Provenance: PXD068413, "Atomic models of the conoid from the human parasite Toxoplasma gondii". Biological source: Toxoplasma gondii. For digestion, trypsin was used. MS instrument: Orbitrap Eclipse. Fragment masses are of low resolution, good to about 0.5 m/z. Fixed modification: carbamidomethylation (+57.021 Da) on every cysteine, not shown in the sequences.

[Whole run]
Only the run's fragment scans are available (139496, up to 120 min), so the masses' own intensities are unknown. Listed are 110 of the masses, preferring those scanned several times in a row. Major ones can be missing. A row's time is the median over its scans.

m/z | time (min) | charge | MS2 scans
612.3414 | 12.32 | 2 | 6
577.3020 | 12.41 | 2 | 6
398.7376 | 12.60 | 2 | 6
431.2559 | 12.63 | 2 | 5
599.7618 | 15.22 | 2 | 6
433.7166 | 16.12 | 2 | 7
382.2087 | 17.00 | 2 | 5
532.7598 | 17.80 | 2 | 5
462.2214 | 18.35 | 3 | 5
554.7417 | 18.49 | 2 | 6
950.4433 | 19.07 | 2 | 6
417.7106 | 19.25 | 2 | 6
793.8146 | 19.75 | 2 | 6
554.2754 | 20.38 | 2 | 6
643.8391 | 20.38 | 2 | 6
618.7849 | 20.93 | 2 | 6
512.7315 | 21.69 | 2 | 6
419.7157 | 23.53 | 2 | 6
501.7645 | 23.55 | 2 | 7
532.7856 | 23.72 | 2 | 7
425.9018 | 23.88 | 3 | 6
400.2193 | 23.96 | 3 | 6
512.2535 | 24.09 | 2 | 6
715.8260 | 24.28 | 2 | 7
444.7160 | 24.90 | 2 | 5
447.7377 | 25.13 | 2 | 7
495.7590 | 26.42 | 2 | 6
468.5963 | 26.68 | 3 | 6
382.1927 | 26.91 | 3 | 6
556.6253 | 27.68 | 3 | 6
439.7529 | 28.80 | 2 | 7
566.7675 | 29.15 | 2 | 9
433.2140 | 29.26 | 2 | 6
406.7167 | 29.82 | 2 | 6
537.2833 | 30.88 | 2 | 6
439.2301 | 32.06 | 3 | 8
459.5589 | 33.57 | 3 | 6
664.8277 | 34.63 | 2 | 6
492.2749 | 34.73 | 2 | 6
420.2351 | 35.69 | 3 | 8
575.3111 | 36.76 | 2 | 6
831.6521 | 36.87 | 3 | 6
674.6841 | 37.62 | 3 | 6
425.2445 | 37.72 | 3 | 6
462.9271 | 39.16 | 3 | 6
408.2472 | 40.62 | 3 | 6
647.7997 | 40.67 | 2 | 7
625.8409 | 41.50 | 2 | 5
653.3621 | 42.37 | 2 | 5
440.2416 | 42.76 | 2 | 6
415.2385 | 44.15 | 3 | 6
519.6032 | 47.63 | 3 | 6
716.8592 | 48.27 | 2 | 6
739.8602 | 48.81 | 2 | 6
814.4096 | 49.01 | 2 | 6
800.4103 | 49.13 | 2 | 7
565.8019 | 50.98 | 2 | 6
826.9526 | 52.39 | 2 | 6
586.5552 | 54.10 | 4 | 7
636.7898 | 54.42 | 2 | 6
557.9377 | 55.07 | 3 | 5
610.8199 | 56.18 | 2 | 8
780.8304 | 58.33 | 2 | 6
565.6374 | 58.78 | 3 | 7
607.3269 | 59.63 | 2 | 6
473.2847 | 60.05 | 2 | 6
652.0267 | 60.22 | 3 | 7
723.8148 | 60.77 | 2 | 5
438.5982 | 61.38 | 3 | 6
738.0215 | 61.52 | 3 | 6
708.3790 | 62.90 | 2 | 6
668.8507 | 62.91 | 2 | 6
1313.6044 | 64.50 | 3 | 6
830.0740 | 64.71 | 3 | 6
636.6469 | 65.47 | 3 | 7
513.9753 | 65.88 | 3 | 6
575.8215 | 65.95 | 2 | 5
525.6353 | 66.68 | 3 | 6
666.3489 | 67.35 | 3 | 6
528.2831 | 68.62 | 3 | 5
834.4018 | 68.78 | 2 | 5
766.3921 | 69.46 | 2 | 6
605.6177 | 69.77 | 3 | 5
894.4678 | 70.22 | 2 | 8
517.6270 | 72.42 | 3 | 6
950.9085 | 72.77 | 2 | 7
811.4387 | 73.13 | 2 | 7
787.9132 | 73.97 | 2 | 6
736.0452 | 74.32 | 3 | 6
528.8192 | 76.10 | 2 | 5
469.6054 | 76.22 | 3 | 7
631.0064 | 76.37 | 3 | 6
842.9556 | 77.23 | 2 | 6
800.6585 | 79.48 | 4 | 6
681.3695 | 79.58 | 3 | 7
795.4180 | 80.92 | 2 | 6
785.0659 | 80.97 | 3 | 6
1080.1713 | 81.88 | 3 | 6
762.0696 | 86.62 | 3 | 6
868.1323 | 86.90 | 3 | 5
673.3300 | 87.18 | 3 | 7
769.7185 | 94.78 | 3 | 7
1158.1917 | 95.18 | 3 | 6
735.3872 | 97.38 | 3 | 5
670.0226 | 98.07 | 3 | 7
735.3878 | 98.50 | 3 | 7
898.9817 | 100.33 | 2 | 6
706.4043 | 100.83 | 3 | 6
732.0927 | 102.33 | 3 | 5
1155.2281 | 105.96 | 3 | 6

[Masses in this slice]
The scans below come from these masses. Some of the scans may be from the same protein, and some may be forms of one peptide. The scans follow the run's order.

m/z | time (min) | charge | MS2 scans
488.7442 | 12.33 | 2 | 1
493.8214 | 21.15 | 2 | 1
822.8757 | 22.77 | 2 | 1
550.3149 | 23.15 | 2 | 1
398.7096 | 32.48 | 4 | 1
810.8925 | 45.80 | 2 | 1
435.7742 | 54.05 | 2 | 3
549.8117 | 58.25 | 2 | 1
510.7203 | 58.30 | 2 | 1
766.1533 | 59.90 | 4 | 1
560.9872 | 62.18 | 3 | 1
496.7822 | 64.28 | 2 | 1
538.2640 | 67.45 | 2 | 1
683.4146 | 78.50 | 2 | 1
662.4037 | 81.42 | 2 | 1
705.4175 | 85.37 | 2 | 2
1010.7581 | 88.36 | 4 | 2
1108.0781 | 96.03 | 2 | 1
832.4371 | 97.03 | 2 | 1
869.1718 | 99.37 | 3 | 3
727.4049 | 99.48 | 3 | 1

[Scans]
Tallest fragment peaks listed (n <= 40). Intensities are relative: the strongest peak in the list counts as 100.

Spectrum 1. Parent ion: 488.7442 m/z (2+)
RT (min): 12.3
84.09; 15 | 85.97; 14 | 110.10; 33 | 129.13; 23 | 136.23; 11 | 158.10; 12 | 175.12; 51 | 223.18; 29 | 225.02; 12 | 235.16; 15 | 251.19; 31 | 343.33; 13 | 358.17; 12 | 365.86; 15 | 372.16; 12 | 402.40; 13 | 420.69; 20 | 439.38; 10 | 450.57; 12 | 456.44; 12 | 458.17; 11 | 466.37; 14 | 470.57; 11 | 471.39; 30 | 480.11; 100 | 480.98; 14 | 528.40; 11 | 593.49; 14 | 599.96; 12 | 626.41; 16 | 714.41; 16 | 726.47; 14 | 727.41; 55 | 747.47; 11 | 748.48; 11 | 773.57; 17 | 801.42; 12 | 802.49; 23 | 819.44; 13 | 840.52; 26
Sequences that fit:
1. REPSSSSAR (good)
Source protein: CorA family Mg2+ transporter protein (TGME49_235402, S8G532)
Matched peaks:
129.13 → a1
158.10 → y1-17
175.12 → y1
480.11 → prec-18^2+
626.41 → b6-18
714.41 → b7-17
802.49 → b8

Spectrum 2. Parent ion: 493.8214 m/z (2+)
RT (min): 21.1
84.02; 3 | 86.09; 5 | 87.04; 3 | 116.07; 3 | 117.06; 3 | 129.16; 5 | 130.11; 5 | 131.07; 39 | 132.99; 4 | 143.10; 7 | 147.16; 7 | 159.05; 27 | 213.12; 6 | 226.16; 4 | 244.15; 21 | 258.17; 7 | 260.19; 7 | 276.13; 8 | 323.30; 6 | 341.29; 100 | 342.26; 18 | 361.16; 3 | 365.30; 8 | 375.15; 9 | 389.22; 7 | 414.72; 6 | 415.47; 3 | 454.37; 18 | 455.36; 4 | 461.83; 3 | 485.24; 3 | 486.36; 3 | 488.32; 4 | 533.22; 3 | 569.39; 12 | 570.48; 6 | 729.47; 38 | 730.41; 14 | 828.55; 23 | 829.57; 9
Sequences that fit:
1. SIREKIIK (tentative)
Matched peaks:
86.09 → Imm-L/I
129.16 → y1-18
130.11 → y1-17
147.16 → y1
260.19 → y2
486.36 → b4

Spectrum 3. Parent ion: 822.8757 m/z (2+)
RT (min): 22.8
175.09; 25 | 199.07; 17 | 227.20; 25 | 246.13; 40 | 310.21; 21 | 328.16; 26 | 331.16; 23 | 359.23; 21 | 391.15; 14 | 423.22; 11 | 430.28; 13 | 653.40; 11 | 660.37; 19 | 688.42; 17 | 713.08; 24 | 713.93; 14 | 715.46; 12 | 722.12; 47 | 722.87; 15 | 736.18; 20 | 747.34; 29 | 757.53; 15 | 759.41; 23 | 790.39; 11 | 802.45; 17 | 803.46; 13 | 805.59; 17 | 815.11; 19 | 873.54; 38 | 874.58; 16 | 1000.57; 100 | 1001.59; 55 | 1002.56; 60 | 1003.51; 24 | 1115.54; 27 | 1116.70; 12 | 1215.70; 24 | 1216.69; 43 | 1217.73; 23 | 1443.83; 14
Sequences that fit:
1. SDAGVSQPGVSPGDESR (firm)
Source protein: RAP domain-containing protein (TGME49_320592, S8FD25)
Matched peaks:
175.09 → a2 or y1
246.13 → a3
331.16 → b4
391.15 → y3
430.28 → b5
660.37 → y6
713.08 → y15-18^2+
722.12 → y15^2+
747.34 → y7
1000.57 → y10
1001.59 → y10 13C
1215.70 → y12

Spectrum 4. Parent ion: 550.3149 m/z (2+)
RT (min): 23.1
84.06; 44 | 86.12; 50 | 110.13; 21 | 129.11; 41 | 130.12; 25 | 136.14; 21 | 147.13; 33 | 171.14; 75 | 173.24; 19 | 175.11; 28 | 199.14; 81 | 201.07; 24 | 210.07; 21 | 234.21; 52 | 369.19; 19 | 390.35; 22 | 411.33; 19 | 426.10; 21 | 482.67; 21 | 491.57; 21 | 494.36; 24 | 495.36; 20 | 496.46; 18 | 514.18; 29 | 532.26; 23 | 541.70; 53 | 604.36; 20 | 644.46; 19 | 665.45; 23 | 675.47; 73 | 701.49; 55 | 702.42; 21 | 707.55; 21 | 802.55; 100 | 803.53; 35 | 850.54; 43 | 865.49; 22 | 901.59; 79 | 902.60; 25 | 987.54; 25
Sequences that fit:
1. VVVTGGNAGIGR (good)
Source protein: Oxidoreductase, short chain dehydrogenase/reductase family protein (TGRH88_048960, A0A7J6JVB1)
Matched peaks:
86.12 → Imm-L/I
171.14 → a2
175.11 → y1
199.14 → b2
541.70 → prec-18^2+
644.46 → y7
701.49 → y8
702.42 → y8 13C
802.55 → y9
803.53 → y9 13C
850.54 → b10-18
901.59 → y10
902.60 → y10 13C

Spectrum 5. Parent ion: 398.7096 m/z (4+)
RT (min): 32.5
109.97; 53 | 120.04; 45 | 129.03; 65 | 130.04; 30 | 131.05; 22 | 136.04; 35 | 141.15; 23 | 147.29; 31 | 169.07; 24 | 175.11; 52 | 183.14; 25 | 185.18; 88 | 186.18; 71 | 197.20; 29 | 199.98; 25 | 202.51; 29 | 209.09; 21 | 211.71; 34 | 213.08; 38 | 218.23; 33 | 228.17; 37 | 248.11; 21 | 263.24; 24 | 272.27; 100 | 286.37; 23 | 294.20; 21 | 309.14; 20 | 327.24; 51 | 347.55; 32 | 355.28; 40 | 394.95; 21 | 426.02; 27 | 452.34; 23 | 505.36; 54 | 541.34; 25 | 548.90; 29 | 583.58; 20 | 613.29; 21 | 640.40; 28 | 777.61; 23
Sequences that fit:
1. VINVASCAHVWHAK (firm)
Source protein: Oxidoreductase, short chain dehydrogenase/reductase family protein (TGRH88_048960, A0A7J6JVB1)
Matched peaks:
109.97 → Imm-H
147.29 → y1
185.18 → a2
213.08 → b2
218.23 → y2
309.14 → b3-18
327.24 → b3
355.28 → y3
541.34 → y4
640.40 → y5
777.61 → y6

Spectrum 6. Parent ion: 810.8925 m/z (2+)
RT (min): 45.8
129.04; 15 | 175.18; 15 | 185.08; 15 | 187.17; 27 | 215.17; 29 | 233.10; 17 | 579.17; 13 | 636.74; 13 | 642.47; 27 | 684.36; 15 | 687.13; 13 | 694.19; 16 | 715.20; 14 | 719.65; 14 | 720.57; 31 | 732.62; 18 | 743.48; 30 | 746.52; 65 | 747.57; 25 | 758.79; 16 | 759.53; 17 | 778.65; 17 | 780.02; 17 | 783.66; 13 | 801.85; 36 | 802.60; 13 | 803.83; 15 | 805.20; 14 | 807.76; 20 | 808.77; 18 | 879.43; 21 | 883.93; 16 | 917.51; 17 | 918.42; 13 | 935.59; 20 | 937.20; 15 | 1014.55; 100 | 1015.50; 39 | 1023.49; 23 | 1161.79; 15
Sequences that fit:
1. TLASSFPSSPDAESPK (good)
Source protein: RAP domain-containing protein (TGME49_320592, S8FD25)
Matched peaks:
129.04 → y1-18
187.17 → a2
215.17 → b2
743.48 → y7
801.85 → prec-18^2+
917.51 → y9
1014.55 → y10
1015.50 → y10 13C
1161.79 → y11 or b12

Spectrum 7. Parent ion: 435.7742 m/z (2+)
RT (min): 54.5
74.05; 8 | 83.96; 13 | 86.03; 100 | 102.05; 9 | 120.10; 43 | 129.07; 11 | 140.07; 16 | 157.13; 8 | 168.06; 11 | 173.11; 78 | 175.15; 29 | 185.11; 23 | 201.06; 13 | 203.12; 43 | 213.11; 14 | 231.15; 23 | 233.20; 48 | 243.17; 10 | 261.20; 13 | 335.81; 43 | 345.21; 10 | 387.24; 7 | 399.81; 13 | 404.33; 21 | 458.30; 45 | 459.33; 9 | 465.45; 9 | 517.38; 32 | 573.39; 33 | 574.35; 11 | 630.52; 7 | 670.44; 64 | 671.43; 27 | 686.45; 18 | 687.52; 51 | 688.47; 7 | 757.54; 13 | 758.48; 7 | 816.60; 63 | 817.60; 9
Sequences that fit:
1. LAVEAVLR (fair)
Matched peaks:
157.13 → a2 or y1-18
175.15 → y1
185.11 → b2
387.24 → y3
458.30 → y4
459.33 → y4 13C
686.45 → y6
757.54 → y7
758.48 → y7 13C

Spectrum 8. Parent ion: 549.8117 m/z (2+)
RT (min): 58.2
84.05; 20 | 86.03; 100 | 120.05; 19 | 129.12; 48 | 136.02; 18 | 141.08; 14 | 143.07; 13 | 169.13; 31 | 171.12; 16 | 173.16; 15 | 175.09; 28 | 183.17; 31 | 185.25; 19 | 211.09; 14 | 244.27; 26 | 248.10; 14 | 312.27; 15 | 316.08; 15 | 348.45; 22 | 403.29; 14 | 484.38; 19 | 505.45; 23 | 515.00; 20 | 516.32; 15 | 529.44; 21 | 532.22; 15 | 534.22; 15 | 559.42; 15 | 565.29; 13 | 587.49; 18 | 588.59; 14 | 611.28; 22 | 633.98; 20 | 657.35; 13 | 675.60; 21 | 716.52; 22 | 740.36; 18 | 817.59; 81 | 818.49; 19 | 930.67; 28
Sequences that fit:
1. APLTEALLDR (firm)
Source protein: RAP domain-containing protein (TGME49_320592, S8FD25)
Matched peaks:
86.03 → Imm-L/I
169.13 → b2
175.09 → y1
403.29 → y3
484.38 → a5
516.32 → y4
587.49 → y5
716.52 → y6
817.59 → y7
818.49 → y7 13C
930.67 → y8

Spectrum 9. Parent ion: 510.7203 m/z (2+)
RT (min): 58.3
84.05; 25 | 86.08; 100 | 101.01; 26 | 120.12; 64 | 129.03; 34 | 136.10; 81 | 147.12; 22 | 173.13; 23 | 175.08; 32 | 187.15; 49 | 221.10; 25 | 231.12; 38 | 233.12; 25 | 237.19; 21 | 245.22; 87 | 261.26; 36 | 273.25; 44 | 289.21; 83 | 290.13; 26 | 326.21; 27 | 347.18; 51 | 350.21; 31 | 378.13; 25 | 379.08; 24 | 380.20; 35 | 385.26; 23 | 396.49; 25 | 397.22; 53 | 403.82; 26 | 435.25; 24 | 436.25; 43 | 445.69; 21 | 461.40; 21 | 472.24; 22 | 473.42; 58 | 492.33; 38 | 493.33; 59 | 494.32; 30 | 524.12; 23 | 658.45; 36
Sequences that fit: none found

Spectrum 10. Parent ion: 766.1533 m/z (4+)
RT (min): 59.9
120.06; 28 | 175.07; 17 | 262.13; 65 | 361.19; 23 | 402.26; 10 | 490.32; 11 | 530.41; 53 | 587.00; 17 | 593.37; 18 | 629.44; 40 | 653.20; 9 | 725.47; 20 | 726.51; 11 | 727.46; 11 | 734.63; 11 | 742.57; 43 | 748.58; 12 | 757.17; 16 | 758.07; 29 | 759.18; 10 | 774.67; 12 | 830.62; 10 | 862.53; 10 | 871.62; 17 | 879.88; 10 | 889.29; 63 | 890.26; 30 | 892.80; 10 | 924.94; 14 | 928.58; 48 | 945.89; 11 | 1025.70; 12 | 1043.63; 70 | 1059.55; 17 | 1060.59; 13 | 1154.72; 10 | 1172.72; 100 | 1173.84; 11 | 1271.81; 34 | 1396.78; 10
Sequences that fit:
1. SEEKGEVTAQLLPAGTVGVYAVHPGSVHTK (good)
Source protein: Oxidoreductase, short chain dehydrogenase/reductase family protein (TGRH88_048960, A0A7J6JVB1)
Matched peaks:
530.41 → b10^2+
587.00 → b11^2+
593.37 → y18^3+
725.47 → y7
726.51 → y7 13C
862.53 → y8
889.29 → y18^2+
945.89 → y19^2+
1059.55 → b10
1060.59 → b10 13C
1154.72 → b11-18
1172.72 → b11
1173.84 → b11 13C

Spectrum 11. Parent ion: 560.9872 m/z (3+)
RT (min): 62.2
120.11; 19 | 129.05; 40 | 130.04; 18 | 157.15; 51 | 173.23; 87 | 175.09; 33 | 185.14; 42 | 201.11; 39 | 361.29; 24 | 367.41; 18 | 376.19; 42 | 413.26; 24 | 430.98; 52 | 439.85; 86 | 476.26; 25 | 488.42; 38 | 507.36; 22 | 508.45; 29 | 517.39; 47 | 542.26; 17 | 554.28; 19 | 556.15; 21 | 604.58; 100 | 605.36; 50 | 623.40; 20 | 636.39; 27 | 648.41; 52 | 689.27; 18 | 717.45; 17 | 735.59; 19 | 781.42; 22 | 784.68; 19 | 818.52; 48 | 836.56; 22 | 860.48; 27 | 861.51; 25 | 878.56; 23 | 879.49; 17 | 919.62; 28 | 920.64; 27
Sequences that fit:
1. LPAKPSAPTGLCSLLR (firm)
Source protein: Oxidoreductase, short chain dehydrogenase/reductase family protein (TGRH88_048960, A0A7J6JVB1)
Matched peaks:
157.15 → y1-18
175.09 → y1
488.42 → y4
507.36 → b5
508.45 → b11-18^2+
517.39 → b11^2+
636.39 → y12^2+
648.41 → y5
784.68 → y15^2+
818.52 → y7
919.62 → y8

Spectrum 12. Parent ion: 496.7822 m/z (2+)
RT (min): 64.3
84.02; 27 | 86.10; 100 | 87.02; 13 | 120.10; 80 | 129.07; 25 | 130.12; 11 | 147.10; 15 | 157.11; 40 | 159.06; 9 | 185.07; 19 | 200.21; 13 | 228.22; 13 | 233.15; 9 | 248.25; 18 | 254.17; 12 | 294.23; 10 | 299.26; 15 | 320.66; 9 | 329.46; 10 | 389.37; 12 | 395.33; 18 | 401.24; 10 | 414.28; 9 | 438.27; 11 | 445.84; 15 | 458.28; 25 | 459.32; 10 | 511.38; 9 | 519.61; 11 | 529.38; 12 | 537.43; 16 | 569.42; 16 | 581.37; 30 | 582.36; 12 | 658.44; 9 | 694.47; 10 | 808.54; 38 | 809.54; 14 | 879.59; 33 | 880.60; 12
Sequences that fit:
1. LANIWFTK (firm)
Source protein: Oxidoreductase, short chain dehydrogenase/reductase family protein (TGRH88_048960, A0A7J6JVB1)
Matched peaks:
120.10 → Imm-F
147.10 → y1
157.11 → a2
159.06 → Imm-W
185.07 → b2
248.25 → y2
299.26 → b3
395.33 → y3
581.37 → y4
582.36 → y4 13C
694.47 → y5
808.54 → y6
809.54 → y6 13C
879.59 → y7
880.60 → y7 13C

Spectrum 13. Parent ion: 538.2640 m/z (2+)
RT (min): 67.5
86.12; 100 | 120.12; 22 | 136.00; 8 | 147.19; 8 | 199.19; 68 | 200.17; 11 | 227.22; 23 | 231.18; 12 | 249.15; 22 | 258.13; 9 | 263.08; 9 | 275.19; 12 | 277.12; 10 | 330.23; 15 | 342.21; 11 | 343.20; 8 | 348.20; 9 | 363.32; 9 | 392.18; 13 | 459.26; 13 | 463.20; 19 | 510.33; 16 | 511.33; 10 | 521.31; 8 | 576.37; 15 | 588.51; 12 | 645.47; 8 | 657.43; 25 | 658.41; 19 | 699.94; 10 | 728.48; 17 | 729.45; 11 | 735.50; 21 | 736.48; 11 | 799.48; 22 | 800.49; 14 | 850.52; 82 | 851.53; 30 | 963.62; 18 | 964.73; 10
Sequences that fit:
1. EFAAFFSTR (firm)
Source protein: Oxidoreductase, short chain dehydrogenase/reductase family protein (TGRH88_048960, A0A7J6JVB1)
Matched peaks:
120.12 → Imm-F
249.15 → a2
277.12 → b2
330.23 → b3-18
348.20 → b3
363.32 → y3
510.33 → y4
657.43 → y5
728.48 → y6
799.48 → y7

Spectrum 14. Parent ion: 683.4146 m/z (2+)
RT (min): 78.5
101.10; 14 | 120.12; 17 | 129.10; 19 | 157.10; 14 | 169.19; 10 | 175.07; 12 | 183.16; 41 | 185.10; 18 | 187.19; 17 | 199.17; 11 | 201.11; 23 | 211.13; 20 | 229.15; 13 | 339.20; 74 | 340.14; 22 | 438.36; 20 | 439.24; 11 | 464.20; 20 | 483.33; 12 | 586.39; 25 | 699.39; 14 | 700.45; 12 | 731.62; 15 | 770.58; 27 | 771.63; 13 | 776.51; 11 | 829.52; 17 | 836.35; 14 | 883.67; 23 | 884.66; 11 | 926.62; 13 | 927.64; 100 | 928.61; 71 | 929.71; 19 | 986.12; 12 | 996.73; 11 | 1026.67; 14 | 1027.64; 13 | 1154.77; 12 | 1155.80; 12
Sequences that fit:
1. ALGQLLALPSVQR (good)
Source protein: RAP domain-containing protein (TGME49_320592, S8FD25)
Matched peaks:
157.10 → a2 or y1-18
175.07 → y1
185.10 → b2
483.33 → b5
586.39 → y5
699.39 → y6
770.58 → y7
771.63 → y7 13C
883.67 → y8
884.66 → y8 13C
996.73 → y9

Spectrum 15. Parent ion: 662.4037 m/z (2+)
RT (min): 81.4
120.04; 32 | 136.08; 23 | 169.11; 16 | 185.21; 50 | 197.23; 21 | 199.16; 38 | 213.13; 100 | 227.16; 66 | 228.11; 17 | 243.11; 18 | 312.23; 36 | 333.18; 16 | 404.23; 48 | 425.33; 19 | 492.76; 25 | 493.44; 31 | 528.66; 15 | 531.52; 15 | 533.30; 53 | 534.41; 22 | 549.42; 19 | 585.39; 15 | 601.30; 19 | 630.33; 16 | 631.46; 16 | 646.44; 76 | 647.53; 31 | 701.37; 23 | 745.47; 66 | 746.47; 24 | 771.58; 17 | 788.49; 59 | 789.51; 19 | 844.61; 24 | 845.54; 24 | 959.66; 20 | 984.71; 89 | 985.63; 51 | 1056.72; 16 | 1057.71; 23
Sequences that fit:
1. ILLPVSAVADAVR (firm)
Source protein: RAP domain-containing protein (TGME49_320592, S8FD25)
Matched peaks:
199.16 → a2
227.16 → b2
312.23 → a3
492.76 → y10^2+
531.52 → y5
549.42 → y11^2+
630.33 → y6
701.37 → y7
788.49 → y8
789.51 → y8 13C
984.71 → y10
985.63 → y10 13C

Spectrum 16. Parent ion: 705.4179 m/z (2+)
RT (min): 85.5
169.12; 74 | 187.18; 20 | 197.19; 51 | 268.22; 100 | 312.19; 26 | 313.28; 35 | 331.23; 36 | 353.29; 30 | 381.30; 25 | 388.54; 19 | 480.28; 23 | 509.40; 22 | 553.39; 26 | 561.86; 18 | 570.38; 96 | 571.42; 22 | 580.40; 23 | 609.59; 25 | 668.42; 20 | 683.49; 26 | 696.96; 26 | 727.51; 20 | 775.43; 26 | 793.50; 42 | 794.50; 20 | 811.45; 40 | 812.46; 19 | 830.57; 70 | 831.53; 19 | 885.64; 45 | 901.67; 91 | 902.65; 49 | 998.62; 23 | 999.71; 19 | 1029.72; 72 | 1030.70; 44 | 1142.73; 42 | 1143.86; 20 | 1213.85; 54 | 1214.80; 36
Sequences that fit:
1. PVALQAFLPLQGR (firm)
Source protein: Oxidoreductase, short chain dehydrogenase/reductase family protein (TGRH88_048960, A0A7J6JVB1)
Matched peaks:
169.12 → a2
197.19 → b2
268.22 → b3
353.29 → a4
381.30 → b4
509.40 → b5
553.39 → y5-17
570.38 → y5
571.42 → y5 13C
580.40 → b6
683.49 → y6
727.51 → b7
830.57 → y7
831.53 → y7 13C
901.67 → y8
902.65 → y8 13C
1029.72 → y9
1030.70 → y9 13C
1142.73 → y10
1143.86 → y10 13C
1213.85 → y11
1214.80 → y11 13C

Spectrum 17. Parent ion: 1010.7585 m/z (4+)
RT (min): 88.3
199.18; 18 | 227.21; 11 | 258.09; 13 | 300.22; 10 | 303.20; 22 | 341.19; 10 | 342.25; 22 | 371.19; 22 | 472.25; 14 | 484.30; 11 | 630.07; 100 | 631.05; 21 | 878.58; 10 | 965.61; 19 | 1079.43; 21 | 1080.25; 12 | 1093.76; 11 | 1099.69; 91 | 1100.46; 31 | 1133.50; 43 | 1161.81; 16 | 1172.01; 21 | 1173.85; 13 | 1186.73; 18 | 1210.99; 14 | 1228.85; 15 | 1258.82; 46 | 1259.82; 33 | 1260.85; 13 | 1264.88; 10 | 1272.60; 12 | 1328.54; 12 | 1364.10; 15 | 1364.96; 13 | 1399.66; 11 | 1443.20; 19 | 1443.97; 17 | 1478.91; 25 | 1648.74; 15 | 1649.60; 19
Sequences that fit:
1. ILDAACTPDGAASAAEALGKPLETLQGCPPVSPLSYDKR (good)
Source protein: Oxidoreductase, short chain dehydrogenase/reductase family protein (TGRH88_048960, A0A7J6JVB1)
Matched peaks:
199.18 → a2
227.21 → b2
303.20 → y2
342.25 → b3
484.30 → b5
630.07 → y11^2+
878.58 → y7
965.61 → y8
1079.43 → y19^2+
1099.69 → y32^3+
1161.81 → y10
1172.01 → y21^2+
1186.73 → y34^3+
1258.82 → y11
1259.82 → y11 13C
1328.54 → y24^2+
1364.10 → y25^2+
1399.66 → y26^2+
1443.20 → y27^2+
1648.74 → y32^2+

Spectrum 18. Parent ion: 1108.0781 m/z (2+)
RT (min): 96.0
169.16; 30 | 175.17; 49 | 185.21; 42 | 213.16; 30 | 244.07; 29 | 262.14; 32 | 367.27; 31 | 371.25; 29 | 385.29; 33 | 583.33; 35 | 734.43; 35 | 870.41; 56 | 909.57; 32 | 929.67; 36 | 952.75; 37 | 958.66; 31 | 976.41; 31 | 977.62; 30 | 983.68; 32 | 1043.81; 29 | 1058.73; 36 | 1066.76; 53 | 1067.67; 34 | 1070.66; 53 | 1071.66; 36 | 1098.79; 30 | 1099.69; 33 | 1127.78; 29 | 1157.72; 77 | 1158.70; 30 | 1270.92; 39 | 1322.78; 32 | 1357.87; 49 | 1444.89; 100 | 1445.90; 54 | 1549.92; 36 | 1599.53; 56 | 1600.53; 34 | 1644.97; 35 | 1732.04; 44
Sequences that fit:
1. VPSSLSSLSSLSSLSSLSSFSR (firm)
Source protein: CorA family Mg2+ transporter protein (TGME49_235402, S8G532)
Matched peaks:
169.16 → a2
175.17 → y1
262.14 → y2
371.25 → b4
583.33 → y5
983.68 → y9
1058.73 → b11
1070.66 → y10
1071.66 → y10 13C
1098.79 → prec-18^2+
1127.78 → b12-18
1157.72 → y11
1158.70 → y11 13C
1270.92 → y12
1357.87 → y13
1444.89 → y14
1445.90 → y14 13C
1644.97 → y16
1732.04 → y17

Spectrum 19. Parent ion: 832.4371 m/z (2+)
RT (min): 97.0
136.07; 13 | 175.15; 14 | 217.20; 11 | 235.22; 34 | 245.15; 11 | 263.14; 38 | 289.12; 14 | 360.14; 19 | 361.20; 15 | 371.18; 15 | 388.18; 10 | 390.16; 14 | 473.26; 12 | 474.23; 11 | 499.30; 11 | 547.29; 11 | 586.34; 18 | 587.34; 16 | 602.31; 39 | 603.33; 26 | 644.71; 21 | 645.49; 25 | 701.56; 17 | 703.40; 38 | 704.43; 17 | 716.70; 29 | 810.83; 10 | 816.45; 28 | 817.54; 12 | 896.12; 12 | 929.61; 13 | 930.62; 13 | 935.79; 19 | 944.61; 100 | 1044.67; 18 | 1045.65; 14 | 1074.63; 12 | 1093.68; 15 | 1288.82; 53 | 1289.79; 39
Sequences that fit:
1. YVLPFDLLTPDSQR (firm)
Source protein: RAP domain-containing protein (TGME49_320592, S8FD25)
Matched peaks:
175.15 → y1
235.22 → a2
245.15 → b2-18
263.14 → b2
390.16 → y3
473.26 → b4
602.31 → y5
701.56 → y12^2+
703.40 → y6
704.43 → y6 13C
816.45 → y7
817.54 → y7 13C
929.61 → y8
1044.67 → y9 or b9-18
1288.82 → y11
1289.79 → y11 13C

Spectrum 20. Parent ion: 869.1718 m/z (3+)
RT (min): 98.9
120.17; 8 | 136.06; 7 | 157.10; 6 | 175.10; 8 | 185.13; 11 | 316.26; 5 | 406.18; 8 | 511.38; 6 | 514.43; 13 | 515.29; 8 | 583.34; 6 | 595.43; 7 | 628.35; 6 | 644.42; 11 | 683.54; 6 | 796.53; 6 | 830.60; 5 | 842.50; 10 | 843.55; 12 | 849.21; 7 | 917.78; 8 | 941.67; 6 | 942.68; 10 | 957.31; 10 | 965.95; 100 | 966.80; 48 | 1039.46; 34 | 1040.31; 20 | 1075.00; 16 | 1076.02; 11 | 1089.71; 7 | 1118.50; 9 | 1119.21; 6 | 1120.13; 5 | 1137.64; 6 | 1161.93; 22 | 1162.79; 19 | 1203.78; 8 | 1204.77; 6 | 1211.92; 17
Sequences that fit:
1. AIVSSAFPPVARPVALQAFLPLQGR (good)
Source protein: Oxidoreductase, short chain dehydrogenase/reductase family protein (TGRH88_048960, A0A7J6JVB1)
Matched peaks:
120.17 → Imm-F
175.10 → y1
185.13 → b2
511.38 → b6-18
644.42 → y18^3+
683.54 → y6
830.60 → y7
842.50 → a9
957.31 → y18-17^2+
965.95 → y18^2+
1039.46 → y19^2+
1075.00 → y20^2+
1118.50 → y21^2+
1161.93 → y22^2+

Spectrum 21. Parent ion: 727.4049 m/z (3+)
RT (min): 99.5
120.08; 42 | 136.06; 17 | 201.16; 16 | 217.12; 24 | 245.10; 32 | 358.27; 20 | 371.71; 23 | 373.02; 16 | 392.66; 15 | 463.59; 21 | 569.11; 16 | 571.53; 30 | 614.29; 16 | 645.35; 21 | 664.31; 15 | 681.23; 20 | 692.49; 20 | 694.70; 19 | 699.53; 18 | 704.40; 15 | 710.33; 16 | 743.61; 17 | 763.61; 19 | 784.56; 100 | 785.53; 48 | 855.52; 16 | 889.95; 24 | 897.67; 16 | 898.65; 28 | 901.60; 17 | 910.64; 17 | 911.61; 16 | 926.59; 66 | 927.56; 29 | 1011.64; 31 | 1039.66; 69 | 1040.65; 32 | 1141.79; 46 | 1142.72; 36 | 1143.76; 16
Sequences that fit:
1. TREEEPLALPFLPAGLDALK (good)
Source protein: CorA family Mg2+ transporter protein (TGME49_235402, S8G532)
Matched peaks:
120.08 → Imm-F
371.71 → b6^2+
569.11 → b10^2+
571.53 → y11^2+
645.35 → b5
784.56 → y8
785.53 → y8 13C
855.52 → b7
897.67 → y9
926.59 → b8
927.56 → b8 13C
1011.64 → a9
1039.66 → b9
1040.65 → b9 13C
1141.79 → y11
1142.72 → y11 13C

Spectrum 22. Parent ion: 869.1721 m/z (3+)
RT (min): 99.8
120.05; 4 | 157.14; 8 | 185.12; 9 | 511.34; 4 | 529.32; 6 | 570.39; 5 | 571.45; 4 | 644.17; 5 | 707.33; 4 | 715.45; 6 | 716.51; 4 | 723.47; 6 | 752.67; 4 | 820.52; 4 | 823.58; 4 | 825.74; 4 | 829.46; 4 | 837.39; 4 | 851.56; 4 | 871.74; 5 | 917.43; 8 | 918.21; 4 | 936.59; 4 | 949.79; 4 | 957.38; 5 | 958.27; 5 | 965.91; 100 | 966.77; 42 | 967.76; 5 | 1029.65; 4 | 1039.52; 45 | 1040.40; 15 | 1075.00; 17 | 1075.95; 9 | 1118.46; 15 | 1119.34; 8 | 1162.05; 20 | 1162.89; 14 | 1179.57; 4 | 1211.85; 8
Same precursor as scan 20. The peaks in common include that scan's b2, y18^2+, y18^3+, y19^2+, y20^2+, y21^2+ and y22^2+.
Sequences that fit:
1. AIVSSAFPPVARPVALQAFLPLQGR (good)
Source protein: Oxidoreductase, short chain dehydrogenase/reductase family protein (TGRH88_048960, A0A7J6JVB1)
Matched peaks:
120.05 → Imm-F
157.14 → a2 or y1-18
185.12 → b2
511.34 → b6-18
529.32 → b6
570.39 → y5
644.17 → y18^3+
723.47 → b15-18^2+
965.91 → y18^2+
1029.65 → y9
1039.52 → y19^2+
1075.00 → y20^2+
1118.46 → y21^2+
1162.05 → y22^2+

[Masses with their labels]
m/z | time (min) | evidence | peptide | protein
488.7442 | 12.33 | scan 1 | REPSSSSAR | CorA family Mg2+ transporter protein (S8G532)
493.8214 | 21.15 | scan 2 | SIREKIIK (only a guess) | -
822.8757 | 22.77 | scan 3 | SDAGVSQPGVSPGDESR | RAP domain-containing protein (S8FD25)
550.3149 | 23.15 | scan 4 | VVVTGGNAGIGR | Oxidoreductase, short chain dehydrogenase/reductase family protein (A0A7J6JVB1)
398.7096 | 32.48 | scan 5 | VINVASCAHVWHAK | Oxidoreductase, short chain dehydrogenase/reductase family protein (A0A7J6JVB1)
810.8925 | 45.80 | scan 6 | TLASSFPSSPDAESPK | RAP domain-containing protein (S8FD25)
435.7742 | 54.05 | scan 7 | LAVEAVLR (uncertain) | -
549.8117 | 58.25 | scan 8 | APLTEALLDR | RAP domain-containing protein (S8FD25)
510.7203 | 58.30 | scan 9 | not assigned | -
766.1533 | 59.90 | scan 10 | SEEKGEVTAQLLPAGTVGVYAVHPGSVHTK | Oxidoreductase, short chain dehydrogenase/reductase family protein (A0A7J6JVB1)
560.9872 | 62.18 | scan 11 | LPAKPSAPTGLCSLLR | Oxidoreductase, short chain dehydrogenase/reductase family protein (A0A7J6JVB1)
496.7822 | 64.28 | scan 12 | LANIWFTK | Oxidoreductase, short chain dehydrogenase/reductase family protein (A0A7J6JVB1)
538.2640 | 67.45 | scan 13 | EFAAFFSTR | Oxidoreductase, short chain dehydrogenase/reductase family protein (A0A7J6JVB1)
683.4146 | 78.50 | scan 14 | ALGQLLALPSVQR | RAP domain-containing protein (S8FD25)
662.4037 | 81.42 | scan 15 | ILLPVSAVADAVR | RAP domain-containing protein (S8FD25)
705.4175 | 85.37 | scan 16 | PVALQAFLPLQGR | Oxidoreductase, short chain dehydrogenase/reductase family protein (A0A7J6JVB1)
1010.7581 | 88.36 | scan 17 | ILDAACTPDGAASAAEALGKPLETLQGCPPVSPLSYDKR | Oxidoreductase, short chain dehydrogenase/reductase family protein (A0A7J6JVB1)
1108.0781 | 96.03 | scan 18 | VPSSLSSLSSLSSLSSLSSFSR | CorA family Mg2+ transporter protein (S8G532)
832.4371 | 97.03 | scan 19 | YVLPFDLLTPDSQR | RAP domain-containing protein (S8FD25)
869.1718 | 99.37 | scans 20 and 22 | AIVSSAFPPVARPVALQAFLPLQGR | Oxidoreductase, short chain dehydrogenase/reductase family protein (A0A7J6JVB1)
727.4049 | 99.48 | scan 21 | TREEEPLALPFLPAGLDALK | CorA family Mg2+ transporter protein (S8G532)

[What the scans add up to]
- Scans 1, 18 and 21: 3 peptides of CorA family Mg2+ transporter protein (TGME49_235402, S8G532). These scans cover residues 455-476, 540-548 and 569-588 of its 1187 residues.
- Scans 3, 6, 8, 14, 15 and 19: 6 peptides of RAP domain-containing protein (TGME49_320592, S8FD25). These scans cover residues 527-536, 604-620, 979-992, 1586-1601, 1660-1672 and 1727-1739 of its 2072 residues.
- Scans 4, 5, 10, 11, 12, 13, 16, 17, 20 and 22: 9 peptides of Oxidoreductase, short chain dehydrogenase/reductase family protein (TGRH88_048960, A0A7J6JVB1). These scans cover residues 170-185, 217-250, 252-263, 407-420, 424-462, 470-477 and 545-574 of its 666 residues.